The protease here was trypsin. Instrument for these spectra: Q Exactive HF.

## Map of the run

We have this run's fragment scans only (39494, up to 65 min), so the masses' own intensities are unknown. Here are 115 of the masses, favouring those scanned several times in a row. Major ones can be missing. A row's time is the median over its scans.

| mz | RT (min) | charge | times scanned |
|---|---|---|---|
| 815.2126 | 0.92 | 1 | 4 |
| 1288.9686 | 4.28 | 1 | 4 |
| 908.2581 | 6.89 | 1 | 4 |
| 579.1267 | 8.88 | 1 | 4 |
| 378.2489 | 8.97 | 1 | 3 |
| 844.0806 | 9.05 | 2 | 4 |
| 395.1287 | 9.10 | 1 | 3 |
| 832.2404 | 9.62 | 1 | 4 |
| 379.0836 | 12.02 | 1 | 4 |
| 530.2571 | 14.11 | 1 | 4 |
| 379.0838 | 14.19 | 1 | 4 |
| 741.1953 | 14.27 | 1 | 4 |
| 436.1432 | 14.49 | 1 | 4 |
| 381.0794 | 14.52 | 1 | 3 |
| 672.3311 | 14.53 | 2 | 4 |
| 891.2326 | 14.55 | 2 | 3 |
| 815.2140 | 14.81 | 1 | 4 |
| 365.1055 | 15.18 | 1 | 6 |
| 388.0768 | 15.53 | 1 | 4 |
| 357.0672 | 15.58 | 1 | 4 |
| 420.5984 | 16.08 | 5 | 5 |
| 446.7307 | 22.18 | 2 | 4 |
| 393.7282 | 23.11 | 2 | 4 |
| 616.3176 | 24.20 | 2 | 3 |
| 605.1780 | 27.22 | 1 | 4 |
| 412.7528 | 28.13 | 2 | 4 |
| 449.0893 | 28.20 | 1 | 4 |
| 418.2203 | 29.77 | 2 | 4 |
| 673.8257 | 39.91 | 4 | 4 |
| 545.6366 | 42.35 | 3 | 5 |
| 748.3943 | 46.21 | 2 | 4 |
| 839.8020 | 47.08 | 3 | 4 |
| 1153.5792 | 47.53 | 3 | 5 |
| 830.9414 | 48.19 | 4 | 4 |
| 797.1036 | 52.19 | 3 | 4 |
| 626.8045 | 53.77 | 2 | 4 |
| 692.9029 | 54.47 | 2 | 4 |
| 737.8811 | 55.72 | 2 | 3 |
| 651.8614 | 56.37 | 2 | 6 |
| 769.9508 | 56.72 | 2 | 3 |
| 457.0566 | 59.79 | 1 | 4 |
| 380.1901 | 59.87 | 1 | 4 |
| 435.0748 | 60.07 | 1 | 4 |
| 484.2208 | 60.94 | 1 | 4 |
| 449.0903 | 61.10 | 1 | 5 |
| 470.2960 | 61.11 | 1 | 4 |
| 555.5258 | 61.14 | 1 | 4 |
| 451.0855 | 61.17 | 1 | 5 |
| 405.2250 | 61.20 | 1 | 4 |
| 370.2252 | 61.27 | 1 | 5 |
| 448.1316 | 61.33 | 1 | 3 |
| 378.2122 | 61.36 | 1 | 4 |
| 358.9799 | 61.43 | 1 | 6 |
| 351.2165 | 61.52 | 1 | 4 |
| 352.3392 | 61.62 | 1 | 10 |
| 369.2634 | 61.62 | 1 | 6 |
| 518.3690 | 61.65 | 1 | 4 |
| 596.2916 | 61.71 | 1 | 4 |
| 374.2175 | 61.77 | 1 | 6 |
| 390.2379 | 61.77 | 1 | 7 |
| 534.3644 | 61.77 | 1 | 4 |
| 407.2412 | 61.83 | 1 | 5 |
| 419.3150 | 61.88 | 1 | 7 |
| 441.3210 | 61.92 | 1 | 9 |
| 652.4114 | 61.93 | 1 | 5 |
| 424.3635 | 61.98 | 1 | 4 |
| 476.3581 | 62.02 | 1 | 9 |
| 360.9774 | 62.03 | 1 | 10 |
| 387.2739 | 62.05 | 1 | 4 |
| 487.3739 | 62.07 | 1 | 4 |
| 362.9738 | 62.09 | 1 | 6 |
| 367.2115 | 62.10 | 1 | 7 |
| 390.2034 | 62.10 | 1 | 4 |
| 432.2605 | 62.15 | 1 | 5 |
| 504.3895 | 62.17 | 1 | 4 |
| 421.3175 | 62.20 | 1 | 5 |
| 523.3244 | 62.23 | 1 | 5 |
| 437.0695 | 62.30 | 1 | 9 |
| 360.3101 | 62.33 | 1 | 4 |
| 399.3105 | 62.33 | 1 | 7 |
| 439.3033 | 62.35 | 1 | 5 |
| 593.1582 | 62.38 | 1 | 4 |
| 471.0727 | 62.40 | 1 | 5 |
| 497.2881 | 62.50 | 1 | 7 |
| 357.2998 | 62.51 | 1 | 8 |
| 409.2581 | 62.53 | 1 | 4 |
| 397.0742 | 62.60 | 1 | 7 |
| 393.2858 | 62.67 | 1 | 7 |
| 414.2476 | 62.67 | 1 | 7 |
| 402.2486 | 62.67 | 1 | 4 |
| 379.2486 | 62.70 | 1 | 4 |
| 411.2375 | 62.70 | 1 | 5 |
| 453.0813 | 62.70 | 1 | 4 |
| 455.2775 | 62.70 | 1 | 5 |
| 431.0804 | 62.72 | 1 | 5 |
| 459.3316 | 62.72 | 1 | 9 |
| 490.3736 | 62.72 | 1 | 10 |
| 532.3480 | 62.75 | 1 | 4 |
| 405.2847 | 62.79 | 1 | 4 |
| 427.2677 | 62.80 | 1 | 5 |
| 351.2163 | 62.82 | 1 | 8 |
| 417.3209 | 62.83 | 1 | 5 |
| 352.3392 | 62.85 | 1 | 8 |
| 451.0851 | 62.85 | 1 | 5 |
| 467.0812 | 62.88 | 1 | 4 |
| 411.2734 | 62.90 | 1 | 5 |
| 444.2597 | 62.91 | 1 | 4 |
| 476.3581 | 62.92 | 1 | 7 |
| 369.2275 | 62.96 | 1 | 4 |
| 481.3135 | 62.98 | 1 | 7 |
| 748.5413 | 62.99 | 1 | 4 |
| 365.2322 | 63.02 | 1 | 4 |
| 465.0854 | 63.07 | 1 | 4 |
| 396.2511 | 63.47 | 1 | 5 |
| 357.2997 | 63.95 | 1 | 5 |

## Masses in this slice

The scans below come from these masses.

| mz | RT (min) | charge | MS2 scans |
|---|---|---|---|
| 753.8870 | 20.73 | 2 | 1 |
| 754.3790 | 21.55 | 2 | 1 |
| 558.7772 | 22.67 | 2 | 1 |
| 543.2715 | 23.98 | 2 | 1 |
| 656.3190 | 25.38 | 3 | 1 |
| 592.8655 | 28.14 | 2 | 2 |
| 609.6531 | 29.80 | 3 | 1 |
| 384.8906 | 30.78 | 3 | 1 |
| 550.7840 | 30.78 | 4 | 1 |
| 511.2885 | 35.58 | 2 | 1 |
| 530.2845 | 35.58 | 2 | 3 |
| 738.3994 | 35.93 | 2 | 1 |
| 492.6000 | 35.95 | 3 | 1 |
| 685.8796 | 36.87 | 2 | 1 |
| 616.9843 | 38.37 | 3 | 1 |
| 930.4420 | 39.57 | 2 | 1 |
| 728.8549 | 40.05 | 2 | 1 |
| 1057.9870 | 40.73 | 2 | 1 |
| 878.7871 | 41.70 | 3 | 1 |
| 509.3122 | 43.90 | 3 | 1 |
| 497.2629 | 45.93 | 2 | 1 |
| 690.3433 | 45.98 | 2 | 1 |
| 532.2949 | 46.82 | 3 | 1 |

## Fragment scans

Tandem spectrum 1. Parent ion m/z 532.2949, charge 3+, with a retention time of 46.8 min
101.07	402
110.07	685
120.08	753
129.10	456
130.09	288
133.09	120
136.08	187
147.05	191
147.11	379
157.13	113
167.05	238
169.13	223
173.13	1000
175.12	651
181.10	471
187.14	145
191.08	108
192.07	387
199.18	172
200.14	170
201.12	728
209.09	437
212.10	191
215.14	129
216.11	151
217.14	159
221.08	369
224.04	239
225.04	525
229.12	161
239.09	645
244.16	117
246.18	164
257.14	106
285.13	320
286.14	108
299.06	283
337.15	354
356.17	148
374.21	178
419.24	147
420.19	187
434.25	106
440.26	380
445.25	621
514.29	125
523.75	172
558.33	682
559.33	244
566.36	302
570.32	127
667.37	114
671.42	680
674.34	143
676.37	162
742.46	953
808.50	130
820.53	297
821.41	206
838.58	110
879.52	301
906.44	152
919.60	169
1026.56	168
What it could be:
1. EPQTLFHALLAAQR [secure, 99%]
Fragment matches: 175.12: y1, 374.21: y3, 445.25: y4, 558.33: y5, 671.42: y6, 742.46: y7, 879.52: y8, 440.26: y8²⁺, 676.37: y12-NH3²⁺, 209.09: b2-H2O, 337.15: b3-H2O, 906.44: b8-H2O, 356.17: int FHA, 101.07: immonium Q, 110.07: immonium H, 120.08: immonium F

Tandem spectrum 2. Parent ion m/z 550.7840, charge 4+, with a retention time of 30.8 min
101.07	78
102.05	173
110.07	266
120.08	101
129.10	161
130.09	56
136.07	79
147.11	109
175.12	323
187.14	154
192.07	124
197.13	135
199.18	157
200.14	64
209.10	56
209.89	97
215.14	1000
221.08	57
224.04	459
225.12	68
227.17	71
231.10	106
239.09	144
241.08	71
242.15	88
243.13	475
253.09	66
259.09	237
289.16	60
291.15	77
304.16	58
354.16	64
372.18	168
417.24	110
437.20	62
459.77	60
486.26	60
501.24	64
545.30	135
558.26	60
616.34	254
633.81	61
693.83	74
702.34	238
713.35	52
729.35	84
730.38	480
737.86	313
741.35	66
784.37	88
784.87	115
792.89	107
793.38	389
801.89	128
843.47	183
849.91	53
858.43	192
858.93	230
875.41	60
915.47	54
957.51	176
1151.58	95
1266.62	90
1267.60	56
What it could be:
1. LEEIIQAHDGHNLNAQLER [secure, 99%]
Fragment matches: 175.12: y1, 304.16: y2, 417.24: y3, 545.30: y4, 616.34: y5, 730.38: y6, 843.47: y7, 957.51: y8, 1151.58: y10, 1266.62: y11, 633.81: y11²⁺, 702.34: y12²⁺, 737.86: y13²⁺, 801.89: y14²⁺, 858.43: y15²⁺, 243.13: b2, 372.18: b3, 792.89: b14²⁺, 713.35: y6-NH3, 693.83: y12-NH3²⁺, 729.35: y13-NH3²⁺, 793.38: y14-NH3²⁺, 849.91: y15-NH3²⁺, 225.12: b2-H2O, 354.16: b3-H2O, 784.37: b14-NH3²⁺, 215.14: a2, 199.18: int II-CO, 209.10: int AH, 227.17: int II, 231.10: int EE-CO, 241.08: int EE-H2O, 242.15: int IQ, 253.09: int HD, 259.09: int EE, 101.07: immonium Q, 102.05: immonium E, 110.07: immonium H, 784.87: b14-NH3²⁺ isotope, 858.93: y15²⁺ isotope

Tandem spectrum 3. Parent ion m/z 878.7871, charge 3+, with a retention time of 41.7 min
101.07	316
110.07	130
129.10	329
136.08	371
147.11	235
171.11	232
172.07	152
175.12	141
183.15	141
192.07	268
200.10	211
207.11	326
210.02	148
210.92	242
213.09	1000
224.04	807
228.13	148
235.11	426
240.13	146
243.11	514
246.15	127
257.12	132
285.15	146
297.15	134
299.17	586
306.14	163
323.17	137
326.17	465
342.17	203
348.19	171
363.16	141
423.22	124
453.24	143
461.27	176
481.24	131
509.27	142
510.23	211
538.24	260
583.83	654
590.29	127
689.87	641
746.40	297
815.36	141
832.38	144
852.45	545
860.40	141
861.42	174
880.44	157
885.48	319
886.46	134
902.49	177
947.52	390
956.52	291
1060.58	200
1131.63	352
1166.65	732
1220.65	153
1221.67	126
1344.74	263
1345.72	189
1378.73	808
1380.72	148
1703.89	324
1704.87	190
What it could be:
1. AYAQGVGNAVPDIPDPIAGHATTGTLK [probable, 90%]
Fragment matches: 147.11: y1, 885.48: y9, 956.52: y10, 1166.65: y12, 583.83: y12²⁺, 1378.73: y14, 689.87: y14²⁺, 1703.89: y17, 852.45: y17²⁺, 235.11: b2, 306.14: b3, 590.29: b6, 129.10: y1-H2O, 815.36: b9-NH3, 207.11: a2, 243.11: int GNA, 257.12: int AQG, 285.15: int QGV, 326.17: int PDI, 342.17: int QGVG, 363.16: int YAQ, 423.22: int PDIP, 101.07: immonium Q, 110.07: immonium H, 136.08: immonium Y

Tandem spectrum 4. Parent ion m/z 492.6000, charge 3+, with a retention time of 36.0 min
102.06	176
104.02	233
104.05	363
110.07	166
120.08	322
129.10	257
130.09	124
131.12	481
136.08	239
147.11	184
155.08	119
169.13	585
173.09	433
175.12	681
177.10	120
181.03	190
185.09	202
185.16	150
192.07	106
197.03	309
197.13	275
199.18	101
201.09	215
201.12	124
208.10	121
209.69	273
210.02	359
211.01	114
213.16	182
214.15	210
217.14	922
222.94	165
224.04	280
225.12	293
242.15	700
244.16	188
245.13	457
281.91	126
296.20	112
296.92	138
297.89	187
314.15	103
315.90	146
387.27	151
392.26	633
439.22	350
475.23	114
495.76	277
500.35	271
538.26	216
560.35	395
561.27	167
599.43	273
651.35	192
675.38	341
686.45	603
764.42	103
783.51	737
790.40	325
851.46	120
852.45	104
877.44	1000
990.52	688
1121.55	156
What it could be:
1. IQLMLSDDGSLKR [secure, 99%]
Fragment matches: 175.12: y1, 560.35: y5, 675.38: y6, 790.40: y7, 877.44: y8, 439.22: y8²⁺, 990.52: y9, 495.76: y9²⁺, 1121.55: y10, 242.15: b2, 651.35: b12²⁺, 225.12: b2-NH3, 214.15: a2, 104.05: immonium M

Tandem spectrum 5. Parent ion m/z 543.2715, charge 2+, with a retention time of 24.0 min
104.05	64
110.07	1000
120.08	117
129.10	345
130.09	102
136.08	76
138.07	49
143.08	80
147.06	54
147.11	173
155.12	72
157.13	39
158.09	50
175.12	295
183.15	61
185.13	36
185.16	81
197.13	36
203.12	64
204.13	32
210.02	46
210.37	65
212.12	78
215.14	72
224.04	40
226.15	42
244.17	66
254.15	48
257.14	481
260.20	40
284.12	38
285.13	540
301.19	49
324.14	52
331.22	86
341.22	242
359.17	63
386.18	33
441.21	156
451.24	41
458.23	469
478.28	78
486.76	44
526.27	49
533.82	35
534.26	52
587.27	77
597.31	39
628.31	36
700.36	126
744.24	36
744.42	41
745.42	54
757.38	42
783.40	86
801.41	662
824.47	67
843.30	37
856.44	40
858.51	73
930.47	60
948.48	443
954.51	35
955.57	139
What it could be:
1. HFTIEPGER [secure, 99%]
Fragment matches: 175.12: y1, 458.23: y4, 587.27: y5, 700.36: y6, 801.41: y7, 948.48: y8, 285.13: b2, 386.18: b3, 628.31: b5, 158.09: y1-NH3, 441.21: y4-NH3, 783.40: y7-H2O, 930.47: y8-H2O, 257.14: a2, 197.13: int TI-H2O, 215.14: int TI, 284.12: int EPG, 110.07: immonium H, 120.08: immonium F

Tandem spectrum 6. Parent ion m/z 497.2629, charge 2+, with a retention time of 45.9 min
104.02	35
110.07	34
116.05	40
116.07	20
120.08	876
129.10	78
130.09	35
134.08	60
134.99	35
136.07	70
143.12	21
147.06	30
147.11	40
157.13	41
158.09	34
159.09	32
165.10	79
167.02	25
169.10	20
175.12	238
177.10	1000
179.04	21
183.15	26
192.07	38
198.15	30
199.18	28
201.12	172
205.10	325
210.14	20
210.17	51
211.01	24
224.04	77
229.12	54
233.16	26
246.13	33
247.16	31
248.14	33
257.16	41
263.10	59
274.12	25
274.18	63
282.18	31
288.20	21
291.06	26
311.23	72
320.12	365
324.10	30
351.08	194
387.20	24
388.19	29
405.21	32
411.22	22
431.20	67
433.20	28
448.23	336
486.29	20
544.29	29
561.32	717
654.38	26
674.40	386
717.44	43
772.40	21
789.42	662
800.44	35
What it could be:
1. GFDILC[+71.0371]VR [probable, 90%]
Fragment matches: 175.12: y1, 274.18: y2, 448.23: y3, 561.32: y4, 674.40: y5, 789.42: y6, 205.10: b2, 320.12: b3, 433.20: b4, 158.09: y1-NH3, 257.16: y2-NH3, 431.20: y3-NH3, 544.29: y4-NH3, 772.40: y6-NH3, 177.10: a2, 405.21: a4, 201.12: int DI-CO, 229.12: int DI, 246.13: int C[+71.0371]V-CO, 263.10: int FD, 274.12: int C[+71.0371]V, 120.08: immonium F

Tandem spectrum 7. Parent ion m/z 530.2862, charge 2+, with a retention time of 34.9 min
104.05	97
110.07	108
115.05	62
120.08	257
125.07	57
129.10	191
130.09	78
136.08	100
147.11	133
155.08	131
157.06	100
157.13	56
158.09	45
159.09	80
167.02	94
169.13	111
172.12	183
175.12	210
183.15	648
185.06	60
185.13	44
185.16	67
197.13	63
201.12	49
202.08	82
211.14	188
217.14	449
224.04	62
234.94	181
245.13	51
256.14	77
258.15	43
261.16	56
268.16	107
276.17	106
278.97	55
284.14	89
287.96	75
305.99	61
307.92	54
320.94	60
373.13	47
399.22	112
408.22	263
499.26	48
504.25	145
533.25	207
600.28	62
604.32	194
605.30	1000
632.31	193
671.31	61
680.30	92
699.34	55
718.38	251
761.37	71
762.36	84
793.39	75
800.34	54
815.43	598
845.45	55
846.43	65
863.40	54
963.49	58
What it could be:
1. MLPITSQNR [secure, 99%]
Fragment matches: 175.12: y1, 504.25: y4, 605.30: y5, 718.38: y6, 815.43: y7, 408.22: y7²⁺, 245.13: b2, 158.09: y1-NH3, 399.22: y7-H2O²⁺, 217.14: a2, 104.05: immonium M

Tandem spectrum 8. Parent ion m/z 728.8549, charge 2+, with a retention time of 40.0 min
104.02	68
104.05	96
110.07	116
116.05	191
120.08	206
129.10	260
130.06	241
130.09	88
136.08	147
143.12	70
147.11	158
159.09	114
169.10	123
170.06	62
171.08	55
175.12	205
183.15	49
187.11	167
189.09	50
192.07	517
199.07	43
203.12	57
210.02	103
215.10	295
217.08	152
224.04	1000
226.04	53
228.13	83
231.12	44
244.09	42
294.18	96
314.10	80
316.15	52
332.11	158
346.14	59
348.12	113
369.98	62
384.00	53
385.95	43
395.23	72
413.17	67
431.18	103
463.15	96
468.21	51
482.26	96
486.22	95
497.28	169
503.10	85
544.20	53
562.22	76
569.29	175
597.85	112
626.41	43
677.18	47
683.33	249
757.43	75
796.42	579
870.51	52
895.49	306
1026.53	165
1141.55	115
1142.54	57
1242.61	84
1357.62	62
What it could be:
1. VDTDMVLNSSTFK [secure, 99%]
Fragment matches: 147.11: y1, 294.18: y2, 395.23: y3, 482.26: y4, 569.29: y5, 683.33: y6, 796.42: y7, 895.49: y8, 1026.53: y9, 1141.55: y10, 1357.62: y12, 215.10: b2, 316.15: b3, 431.18: b4, 562.22: b5, 129.10: y1-H2O, 130.09: y1-NH3, 413.17: b4-H2O, 544.20: b5-H2O, 187.11: a2, 314.10: int DTD-H2O, 332.11: int DTD, 346.14: int DMV, 348.12: int TDM, 463.15: int DTDM, 104.05: immonium M, 120.08: immonium F

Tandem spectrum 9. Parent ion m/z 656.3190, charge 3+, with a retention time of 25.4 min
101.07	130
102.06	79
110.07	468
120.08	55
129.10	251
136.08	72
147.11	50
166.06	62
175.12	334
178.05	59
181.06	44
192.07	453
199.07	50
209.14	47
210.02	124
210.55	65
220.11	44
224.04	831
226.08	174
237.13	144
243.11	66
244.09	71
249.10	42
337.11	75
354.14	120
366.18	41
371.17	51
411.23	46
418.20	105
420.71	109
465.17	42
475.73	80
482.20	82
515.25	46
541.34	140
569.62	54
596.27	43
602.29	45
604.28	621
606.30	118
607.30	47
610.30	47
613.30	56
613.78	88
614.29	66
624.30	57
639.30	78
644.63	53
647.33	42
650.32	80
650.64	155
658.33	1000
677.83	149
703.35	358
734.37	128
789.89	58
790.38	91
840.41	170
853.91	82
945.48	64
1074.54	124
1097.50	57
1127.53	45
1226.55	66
What it could be:
1. ENQQLKEEQHVWQDR [secure, 99%]
Fragment matches: 175.12: y1, 418.20: y3, 604.28: y4, 703.35: y5, 840.41: y6, 420.71: y6²⁺, 1097.50: y8, 1226.55: y9, 613.78: y9²⁺, 677.83: y10²⁺, 734.37: y11²⁺, 613.30: y14³⁺, 244.09: b2, 1127.53: b9, 475.73: y7-H2O²⁺, 789.89: y12-NH3²⁺, 853.91: y13-NH3²⁺, 226.08: b2-H2O, 354.14: b3-H2O, 482.20: b4-H2O, 596.27: b5-NH3, 102.06: a1, 650.32: precursor-H2O³⁺, 650.64: precursor-NH3³⁺, 209.14: int HV-CO, 237.13: int HV, 243.11: int NQ, 371.17: int NQQ, 101.07: immonium Q, 110.07: immonium H, 790.38: y12-NH3²⁺ isotope

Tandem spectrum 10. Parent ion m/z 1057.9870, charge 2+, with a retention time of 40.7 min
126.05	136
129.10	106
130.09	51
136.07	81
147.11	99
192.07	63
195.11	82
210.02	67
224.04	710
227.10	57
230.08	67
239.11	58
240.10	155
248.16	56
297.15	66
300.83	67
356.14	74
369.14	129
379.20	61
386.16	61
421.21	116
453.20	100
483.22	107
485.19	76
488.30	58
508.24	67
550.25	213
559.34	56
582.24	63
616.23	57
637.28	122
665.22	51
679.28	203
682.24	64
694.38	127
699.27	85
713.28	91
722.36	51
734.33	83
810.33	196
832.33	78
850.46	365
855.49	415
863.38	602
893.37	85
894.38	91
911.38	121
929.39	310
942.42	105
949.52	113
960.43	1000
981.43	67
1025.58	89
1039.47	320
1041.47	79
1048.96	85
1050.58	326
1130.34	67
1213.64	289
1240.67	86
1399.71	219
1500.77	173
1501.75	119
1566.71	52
What it could be: not identified

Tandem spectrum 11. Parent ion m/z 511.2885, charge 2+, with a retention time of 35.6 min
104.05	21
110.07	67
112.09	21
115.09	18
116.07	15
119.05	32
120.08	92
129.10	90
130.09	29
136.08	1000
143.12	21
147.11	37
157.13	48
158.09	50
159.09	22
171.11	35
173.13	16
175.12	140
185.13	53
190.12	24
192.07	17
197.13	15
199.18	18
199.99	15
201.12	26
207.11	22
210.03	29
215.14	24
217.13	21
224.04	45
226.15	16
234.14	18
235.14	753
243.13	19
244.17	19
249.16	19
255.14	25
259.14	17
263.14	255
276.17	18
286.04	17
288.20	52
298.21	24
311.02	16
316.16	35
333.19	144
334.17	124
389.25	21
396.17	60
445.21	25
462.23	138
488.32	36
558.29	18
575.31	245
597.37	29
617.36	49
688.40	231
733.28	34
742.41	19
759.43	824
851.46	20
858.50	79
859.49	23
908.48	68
What it could be:
1. YVALLEGTR [secure, 99%]
Fragment matches: 175.12: y1, 276.17: y2, 333.19: y3, 462.23: y4, 575.31: y5, 688.40: y6, 759.43: y7, 858.50: y8, 263.14: b2, 334.17: b3, 158.09: y1-NH3, 259.14: y2-NH3, 558.29: y5-NH3, 742.41: y7-NH3, 316.16: b3-H2O, 235.14: a2, 143.12: int VA-CO, 157.13: int AL-CO, 171.11: int VA, 185.13: int AL, 215.14: int LE-CO, 243.13: int LE, 298.21: int ALL, 112.09: immonium R-NH3, 136.08: immonium Y

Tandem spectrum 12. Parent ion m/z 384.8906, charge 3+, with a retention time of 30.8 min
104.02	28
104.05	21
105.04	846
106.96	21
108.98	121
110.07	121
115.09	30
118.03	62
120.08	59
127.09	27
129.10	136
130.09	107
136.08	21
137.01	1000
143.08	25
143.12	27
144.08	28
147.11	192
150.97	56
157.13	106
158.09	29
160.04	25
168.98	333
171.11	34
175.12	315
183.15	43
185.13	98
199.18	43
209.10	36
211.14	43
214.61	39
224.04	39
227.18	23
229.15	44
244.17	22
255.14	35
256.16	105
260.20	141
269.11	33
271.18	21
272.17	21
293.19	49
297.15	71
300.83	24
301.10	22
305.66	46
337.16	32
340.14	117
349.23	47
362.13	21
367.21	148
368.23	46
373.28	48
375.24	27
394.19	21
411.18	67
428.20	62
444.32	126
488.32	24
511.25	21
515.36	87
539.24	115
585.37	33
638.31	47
What it could be:
1. AMHAQVAALLK [secure, 99%]
Fragment matches: 147.11: y1, 260.20: y2, 373.28: y3, 444.32: y4, 515.36: y5, 340.14: b3, 411.18: b4, 539.24: b5, 638.31: b6, 129.10: y1-H2O, 130.09: y1-NH3, 511.25: a5, 256.16: int AAL, 337.16: int HAQ, 104.05: immonium M, 110.07: immonium H

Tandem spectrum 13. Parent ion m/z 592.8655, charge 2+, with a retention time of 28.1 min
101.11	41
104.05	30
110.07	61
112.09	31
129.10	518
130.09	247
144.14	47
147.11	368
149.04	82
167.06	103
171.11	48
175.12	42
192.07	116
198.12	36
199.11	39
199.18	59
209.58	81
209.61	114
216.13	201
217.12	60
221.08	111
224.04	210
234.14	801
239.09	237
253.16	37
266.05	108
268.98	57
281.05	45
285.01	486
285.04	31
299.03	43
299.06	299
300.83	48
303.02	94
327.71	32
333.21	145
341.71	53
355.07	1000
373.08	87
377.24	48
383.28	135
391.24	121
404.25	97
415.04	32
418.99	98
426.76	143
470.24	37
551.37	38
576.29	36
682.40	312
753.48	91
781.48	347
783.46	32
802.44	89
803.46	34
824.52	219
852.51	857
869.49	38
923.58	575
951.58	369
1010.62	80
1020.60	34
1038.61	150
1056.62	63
What it could be:
1. LLRPAMVAVSK [secure, 99%]
Fragment matches: 147.11: y1, 234.14: y2, 333.21: y3, 404.25: y4, 802.44: y8, 383.28: b3, 551.37: b5, 682.40: b6, 341.71: b6²⁺, 781.48: b7, 391.24: b7²⁺, 852.51: b8, 426.76: b8²⁺, 951.58: b9, 1038.61: b10, 129.10: y1-H2O, 130.09: y1-NH3, 216.13: y2-H2O, 217.12: y2-NH3, 1020.60: b10-H2O, 199.18: a2, 753.48: a7, 824.52: a8, 923.58: a9, 1010.62: a10, 171.11: int VA, 470.24: int PAMVA, 101.11: immonium K, 104.05: immonium M, 112.09: immonium R-NH3

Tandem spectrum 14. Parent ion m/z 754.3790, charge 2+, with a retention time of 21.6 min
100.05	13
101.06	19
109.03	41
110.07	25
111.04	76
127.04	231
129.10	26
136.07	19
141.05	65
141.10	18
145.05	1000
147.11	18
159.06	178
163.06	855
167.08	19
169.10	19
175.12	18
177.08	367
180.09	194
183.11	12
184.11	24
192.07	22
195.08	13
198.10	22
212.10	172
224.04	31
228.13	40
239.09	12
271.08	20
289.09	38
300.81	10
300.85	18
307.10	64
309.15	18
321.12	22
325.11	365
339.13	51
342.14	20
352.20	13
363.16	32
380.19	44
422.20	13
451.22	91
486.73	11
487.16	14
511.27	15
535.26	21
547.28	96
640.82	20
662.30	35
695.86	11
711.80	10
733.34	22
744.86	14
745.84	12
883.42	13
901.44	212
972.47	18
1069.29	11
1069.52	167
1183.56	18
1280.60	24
What it could be:
1. LNPNPAPAAN(+0.98)SSTPR [secure, 99%]
Fragment matches: 175.12: y1, 547.28: y5, 662.30: y6, 733.34: y7, 901.44: y9, 451.22: y9²⁺, 972.47: y10, 486.73: y10²⁺, 1069.52: y11, 535.26: y11²⁺, 1183.56: y12, 1280.60: y13, 640.82: y13²⁺, 228.13: b2, 883.42: y9-H2O, 422.20: b4-NH3

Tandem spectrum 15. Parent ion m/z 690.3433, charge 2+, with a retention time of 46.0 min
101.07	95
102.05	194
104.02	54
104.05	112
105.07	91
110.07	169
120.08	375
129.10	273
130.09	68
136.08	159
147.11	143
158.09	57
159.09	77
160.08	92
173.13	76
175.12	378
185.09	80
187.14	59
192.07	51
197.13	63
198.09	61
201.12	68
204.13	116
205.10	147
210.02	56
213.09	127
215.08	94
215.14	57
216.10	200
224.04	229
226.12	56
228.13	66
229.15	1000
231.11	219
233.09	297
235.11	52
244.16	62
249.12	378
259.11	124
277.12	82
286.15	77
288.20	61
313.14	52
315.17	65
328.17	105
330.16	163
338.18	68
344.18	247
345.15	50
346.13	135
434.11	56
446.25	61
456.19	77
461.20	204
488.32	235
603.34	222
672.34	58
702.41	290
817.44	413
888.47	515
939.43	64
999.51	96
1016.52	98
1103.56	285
What it could be:
1. EFSQADVDSLLR [secure, 99%]
Fragment matches: 175.12: y1, 288.20: y2, 488.32: y4, 603.34: y5, 702.41: y6, 817.44: y7, 888.47: y8, 1016.52: y9, 1103.56: y10, 277.12: b2, 158.09: y1-NH3, 999.51: y9-NH3, 259.11: b2-H2O, 102.05: a1, 249.12: a2, 101.07: immonium Q, 120.08: immonium F

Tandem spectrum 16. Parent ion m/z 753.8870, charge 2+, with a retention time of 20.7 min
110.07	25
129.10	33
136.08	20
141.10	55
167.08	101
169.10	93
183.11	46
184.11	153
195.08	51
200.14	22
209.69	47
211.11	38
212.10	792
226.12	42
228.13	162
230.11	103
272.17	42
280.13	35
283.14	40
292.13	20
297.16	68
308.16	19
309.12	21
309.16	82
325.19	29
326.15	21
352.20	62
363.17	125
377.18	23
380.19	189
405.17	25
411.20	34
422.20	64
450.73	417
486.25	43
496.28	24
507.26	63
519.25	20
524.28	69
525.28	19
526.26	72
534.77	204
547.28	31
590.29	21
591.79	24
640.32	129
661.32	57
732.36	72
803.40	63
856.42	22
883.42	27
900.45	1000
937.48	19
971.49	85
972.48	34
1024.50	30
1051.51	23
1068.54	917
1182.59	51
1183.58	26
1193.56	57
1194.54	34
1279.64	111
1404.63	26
Against scan 14, the neutral mass is about 0.98 Da lighter. The peaks in common include that scan's b2 and y5. Shifted by that mass, divided by the ion's charge: scan 14's y6 to 661.32, y7 to 732.36, y9 to 900.45, y9²⁺ to 450.73, y10 to 971.49.
What it could be:
1. LNPNPAPAANSSTPR [secure, 99%]
Fragment matches: 272.17: y2, 547.28: y5, 661.32: y6, 732.36: y7, 803.40: y8, 900.45: y9, 450.73: y9²⁺, 971.49: y10, 486.25: y10²⁺, 1068.54: y11, 534.77: y11²⁺, 1182.59: y12, 591.79: y12²⁺, 1279.64: y13, 640.32: y13²⁺, 228.13: b2, 325.19: b3, 883.42: y9-NH3, 1051.51: y11-NH3, 526.26: y11-NH3²⁺, 211.11: b2-NH3, 308.16: b3-NH3, 422.20: b4-NH3, 519.25: b5-NH3, 590.29: b6-NH3, 200.14: a2, 141.10: int PA-CO, 169.10: int PA, 184.11: int NP-CO, 212.10: int NP, 283.14: int NPA, 309.16: int PNP, 326.15: int NPN, 380.19: int PNPA

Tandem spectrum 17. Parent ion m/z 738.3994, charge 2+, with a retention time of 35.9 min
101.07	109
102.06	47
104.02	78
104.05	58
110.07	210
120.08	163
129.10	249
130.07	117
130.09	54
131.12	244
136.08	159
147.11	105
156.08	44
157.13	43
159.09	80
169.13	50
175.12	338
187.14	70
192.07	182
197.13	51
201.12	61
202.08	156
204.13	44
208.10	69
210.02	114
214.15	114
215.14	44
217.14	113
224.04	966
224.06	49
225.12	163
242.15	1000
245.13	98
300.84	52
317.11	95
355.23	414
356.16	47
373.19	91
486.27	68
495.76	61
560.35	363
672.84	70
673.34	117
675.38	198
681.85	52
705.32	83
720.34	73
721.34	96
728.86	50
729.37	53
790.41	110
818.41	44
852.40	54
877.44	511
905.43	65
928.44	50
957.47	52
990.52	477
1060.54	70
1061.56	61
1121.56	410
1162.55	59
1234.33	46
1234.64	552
The same neutral mass as scan 4, at another charge and at about the same time. Shared peaks include scan 4's y1, y5, y6, y7, y8, y9, y9²⁺ and y10.
What it could be:
1. IQLMLSDDGSLKR [secure, 99%]
Fragment matches: 175.12: y1, 560.35: y5, 675.38: y6, 790.41: y7, 877.44: y8, 990.52: y9, 495.76: y9²⁺, 1121.56: y10, 1234.64: y11, 681.85: y12²⁺, 242.15: b2, 355.23: b3, 486.27: b4, 672.84: y12-H2O²⁺, 673.34: y12-NH3²⁺, 225.12: b2-NH3, 214.15: a2, 201.12: int LS, 217.14: int LM-CO, 245.13: int LM, 373.19: int QLM, 101.07: immonium Q, 104.05: immonium M

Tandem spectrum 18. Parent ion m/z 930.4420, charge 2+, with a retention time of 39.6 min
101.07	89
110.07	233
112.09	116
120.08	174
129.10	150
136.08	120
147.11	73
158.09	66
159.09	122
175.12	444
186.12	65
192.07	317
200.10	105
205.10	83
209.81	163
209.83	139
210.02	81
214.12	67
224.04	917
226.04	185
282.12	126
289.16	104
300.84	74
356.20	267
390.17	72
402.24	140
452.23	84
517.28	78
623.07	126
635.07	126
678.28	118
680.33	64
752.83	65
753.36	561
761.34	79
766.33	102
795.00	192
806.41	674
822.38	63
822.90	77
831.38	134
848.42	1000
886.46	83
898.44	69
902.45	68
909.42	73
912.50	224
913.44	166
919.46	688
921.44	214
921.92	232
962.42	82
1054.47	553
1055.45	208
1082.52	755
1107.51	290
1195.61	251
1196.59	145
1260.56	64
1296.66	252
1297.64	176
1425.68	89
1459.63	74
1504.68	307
What it could be:
1. AQRPANDWDGFAENLR [probable, 90%]
Fragment matches: 175.12: y1, 402.24: y3, 806.41: y7, 921.44: y8, 1107.51: y9, 1504.68: y13, 200.10: b2, 356.20: b3, 753.36: b7, 1054.47: b9, 158.09: y1-NH3, 822.38: y14-NH3²⁺, 921.92: precursor-NH3²⁺, 101.07: immonium Q, 112.09: immonium R-NH3, 120.08: immonium F, 159.09: immonium W

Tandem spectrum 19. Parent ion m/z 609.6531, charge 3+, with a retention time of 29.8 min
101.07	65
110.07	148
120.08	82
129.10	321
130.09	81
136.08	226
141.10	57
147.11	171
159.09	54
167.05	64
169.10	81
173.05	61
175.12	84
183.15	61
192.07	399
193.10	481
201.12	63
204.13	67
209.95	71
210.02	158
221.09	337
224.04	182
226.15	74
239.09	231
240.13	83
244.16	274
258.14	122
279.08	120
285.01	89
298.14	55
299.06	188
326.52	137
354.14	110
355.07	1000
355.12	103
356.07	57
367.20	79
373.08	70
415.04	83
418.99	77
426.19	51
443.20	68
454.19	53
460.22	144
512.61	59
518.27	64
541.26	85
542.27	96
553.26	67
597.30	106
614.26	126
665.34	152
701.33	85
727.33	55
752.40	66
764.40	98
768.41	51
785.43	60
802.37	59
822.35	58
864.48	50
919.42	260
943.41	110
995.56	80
What it could be:
1. GYAPAEKDPISFHAVPK [probable, 90%]
Fragment matches: 147.11: y1, 244.16: y2, 785.43: y7, 995.56: y9, 768.41: y14²⁺, 512.61: y14³⁺, 221.09: b2, 460.22: b5, 129.10: y1-H2O, 130.09: y1-NH3, 226.15: y2-H2O, 193.10: a2, 240.13: int APA, 298.14: int PAE, 443.20: int SFHA, 541.26: int PAEKD, 110.07: immonium H, 120.08: immonium F, 136.08: immonium Y

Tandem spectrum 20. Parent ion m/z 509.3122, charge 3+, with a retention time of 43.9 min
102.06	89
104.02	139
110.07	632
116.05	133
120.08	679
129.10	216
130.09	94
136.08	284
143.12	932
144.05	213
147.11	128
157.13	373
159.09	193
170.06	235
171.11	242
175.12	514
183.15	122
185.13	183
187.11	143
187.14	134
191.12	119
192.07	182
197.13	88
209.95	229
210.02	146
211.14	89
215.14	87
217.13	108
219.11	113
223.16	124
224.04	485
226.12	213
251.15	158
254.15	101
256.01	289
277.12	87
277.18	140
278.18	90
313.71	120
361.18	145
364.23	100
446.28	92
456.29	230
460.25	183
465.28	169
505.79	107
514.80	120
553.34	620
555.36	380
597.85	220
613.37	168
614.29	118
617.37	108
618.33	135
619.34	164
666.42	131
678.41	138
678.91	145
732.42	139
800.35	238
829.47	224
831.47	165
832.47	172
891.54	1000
What it could be:
1. GLTLLHPQIPPALR [secure, 99%]
Fragment matches: 175.12: y1, 456.29: y4, 553.34: y5, 277.18: y5²⁺, 666.42: y6, 891.54: y8, 446.28: y8²⁺, 514.80: y9²⁺, 678.41: y12²⁺, 171.11: b2, 254.15: b3-H2O, 617.37: b6-H2O, 143.12: a2, 364.23: int LLH, 465.28: int TLLH, 110.07: immonium H, 678.91: y12²⁺ isotope

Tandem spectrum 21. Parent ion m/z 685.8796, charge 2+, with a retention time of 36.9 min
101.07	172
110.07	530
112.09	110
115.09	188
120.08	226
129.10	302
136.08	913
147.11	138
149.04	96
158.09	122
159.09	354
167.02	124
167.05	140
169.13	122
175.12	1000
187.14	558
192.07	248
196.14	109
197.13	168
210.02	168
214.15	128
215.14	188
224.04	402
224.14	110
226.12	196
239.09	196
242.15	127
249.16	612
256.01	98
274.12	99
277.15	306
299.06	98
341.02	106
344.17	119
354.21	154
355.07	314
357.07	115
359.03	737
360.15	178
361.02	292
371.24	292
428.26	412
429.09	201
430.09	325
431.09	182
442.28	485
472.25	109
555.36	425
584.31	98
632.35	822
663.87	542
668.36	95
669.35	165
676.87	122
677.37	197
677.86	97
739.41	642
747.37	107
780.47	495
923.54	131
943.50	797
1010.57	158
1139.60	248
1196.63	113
What it could be:
1. TLGRPVDIASWR [secure, 99%]
Fragment matches: 175.12: y1, 632.35: y5, 747.37: y6, 943.50: y8, 472.25: y8²⁺, 215.14: b2, 428.26: b4, 739.41: b7, 1010.57: b10, 1196.63: b11, 158.09: y1-NH3, 344.17: y2-NH3, 1139.60: y10-NH3, 197.13: b2-H2O, 187.14: a2, 676.87: precursor-H2O²⁺, 112.09: immonium R-NH3, 159.09: immonium W, 677.37: precursor-H2O²⁺ isotope

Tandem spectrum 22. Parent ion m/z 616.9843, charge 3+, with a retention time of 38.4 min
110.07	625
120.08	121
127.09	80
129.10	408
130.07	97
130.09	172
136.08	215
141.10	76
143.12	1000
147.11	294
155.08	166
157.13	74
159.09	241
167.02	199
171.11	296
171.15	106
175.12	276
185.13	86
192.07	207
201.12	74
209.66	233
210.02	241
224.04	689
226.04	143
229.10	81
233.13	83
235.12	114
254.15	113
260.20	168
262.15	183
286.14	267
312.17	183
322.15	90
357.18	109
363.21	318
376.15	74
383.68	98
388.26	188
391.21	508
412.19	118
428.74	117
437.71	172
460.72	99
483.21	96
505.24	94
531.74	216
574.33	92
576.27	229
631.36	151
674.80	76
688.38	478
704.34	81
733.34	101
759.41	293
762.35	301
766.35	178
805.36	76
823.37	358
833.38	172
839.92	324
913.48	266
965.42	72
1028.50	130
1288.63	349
What it could be:
1. AVPGVHPYDGPAGGWGALK [secure, 99%]
Fragment matches: 147.11: y1, 260.20: y2, 388.26: y4, 574.33: y5, 631.36: y6, 688.38: y7, 759.41: y8, 428.74: y9²⁺, 913.48: y10, 1028.50: y11, 1288.63: y13, 839.92: y17²⁺, 171.11: b2, 129.10: y1-H2O, 130.09: y1-NH3, 704.34: y14-H2O²⁺, 143.12: a2, 127.09: int PG-CO, 155.08: int PG, 157.13: int AL-CO, 185.13: int AL, 235.12: int HP, 254.15: int VPG, 376.15: int PYD, 391.21: int PGVH, 110.07: immonium H, 136.08: immonium Y, 159.09: immonium W

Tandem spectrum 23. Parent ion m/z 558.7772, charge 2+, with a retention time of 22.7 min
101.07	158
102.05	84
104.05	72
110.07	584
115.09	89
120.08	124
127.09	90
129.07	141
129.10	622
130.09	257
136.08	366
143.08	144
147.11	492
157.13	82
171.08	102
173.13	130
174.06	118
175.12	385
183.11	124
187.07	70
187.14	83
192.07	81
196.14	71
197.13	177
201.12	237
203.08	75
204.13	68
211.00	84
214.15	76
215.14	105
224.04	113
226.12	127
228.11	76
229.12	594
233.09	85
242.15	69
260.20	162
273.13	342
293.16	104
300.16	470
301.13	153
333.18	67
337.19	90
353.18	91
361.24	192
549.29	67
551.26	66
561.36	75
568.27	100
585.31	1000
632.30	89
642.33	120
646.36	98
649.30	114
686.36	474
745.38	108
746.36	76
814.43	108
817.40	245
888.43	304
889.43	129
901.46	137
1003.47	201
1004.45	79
What it could be:
1. LDAMTPQNAR [secure, 99%]
Fragment matches: 175.12: y1, 585.31: y5, 293.16: y5²⁺, 686.36: y6, 817.40: y7, 888.43: y8, 1003.47: y9, 229.12: b2, 300.16: b3, 201.12: a2, 101.07: immonium Q, 104.05: immonium M

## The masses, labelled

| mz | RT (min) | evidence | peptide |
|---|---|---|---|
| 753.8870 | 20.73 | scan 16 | LNPNPAPAANSSTPR |
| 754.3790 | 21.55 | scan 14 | LNPNPAPAAN(+0.98)SSTPR |
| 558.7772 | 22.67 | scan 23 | LDAMTPQNAR |
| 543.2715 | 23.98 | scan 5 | HFTIEPGER |
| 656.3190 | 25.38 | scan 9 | ENQQLKEEQHVWQDR |
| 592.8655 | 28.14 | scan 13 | LLRPAMVAVSK |
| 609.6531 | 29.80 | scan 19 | GYAPAEKDPISFHAVPK |
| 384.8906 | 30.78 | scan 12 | AMHAQVAALLK |
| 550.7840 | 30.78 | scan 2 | LEEIIQAHDGHNLNAQLER |
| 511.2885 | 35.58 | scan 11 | YVALLEGTR |
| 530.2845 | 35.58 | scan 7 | MLPITSQNR |
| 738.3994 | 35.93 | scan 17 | IQLMLSDDGSLKR |
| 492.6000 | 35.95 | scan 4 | IQLMLSDDGSLKR |
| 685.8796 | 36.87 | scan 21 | TLGRPVDIASWR |
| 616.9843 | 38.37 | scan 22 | AVPGVHPYDGPAGGWGALK |
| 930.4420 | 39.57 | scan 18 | AQRPANDWDGFAENLR |
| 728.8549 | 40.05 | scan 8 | VDTDMVLNSSTFK |
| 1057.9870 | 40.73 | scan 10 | unknown |
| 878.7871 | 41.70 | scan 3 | AYAQGVGNAVPDIPDPIAGHATTGTLK |
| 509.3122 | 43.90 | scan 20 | GLTLLHPQIPPALR |
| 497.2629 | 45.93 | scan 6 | GFDILC[+71.0371]VR |
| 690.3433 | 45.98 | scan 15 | EFSQADVDSLLR |
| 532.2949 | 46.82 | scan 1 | EPQTLFHALLAAQR |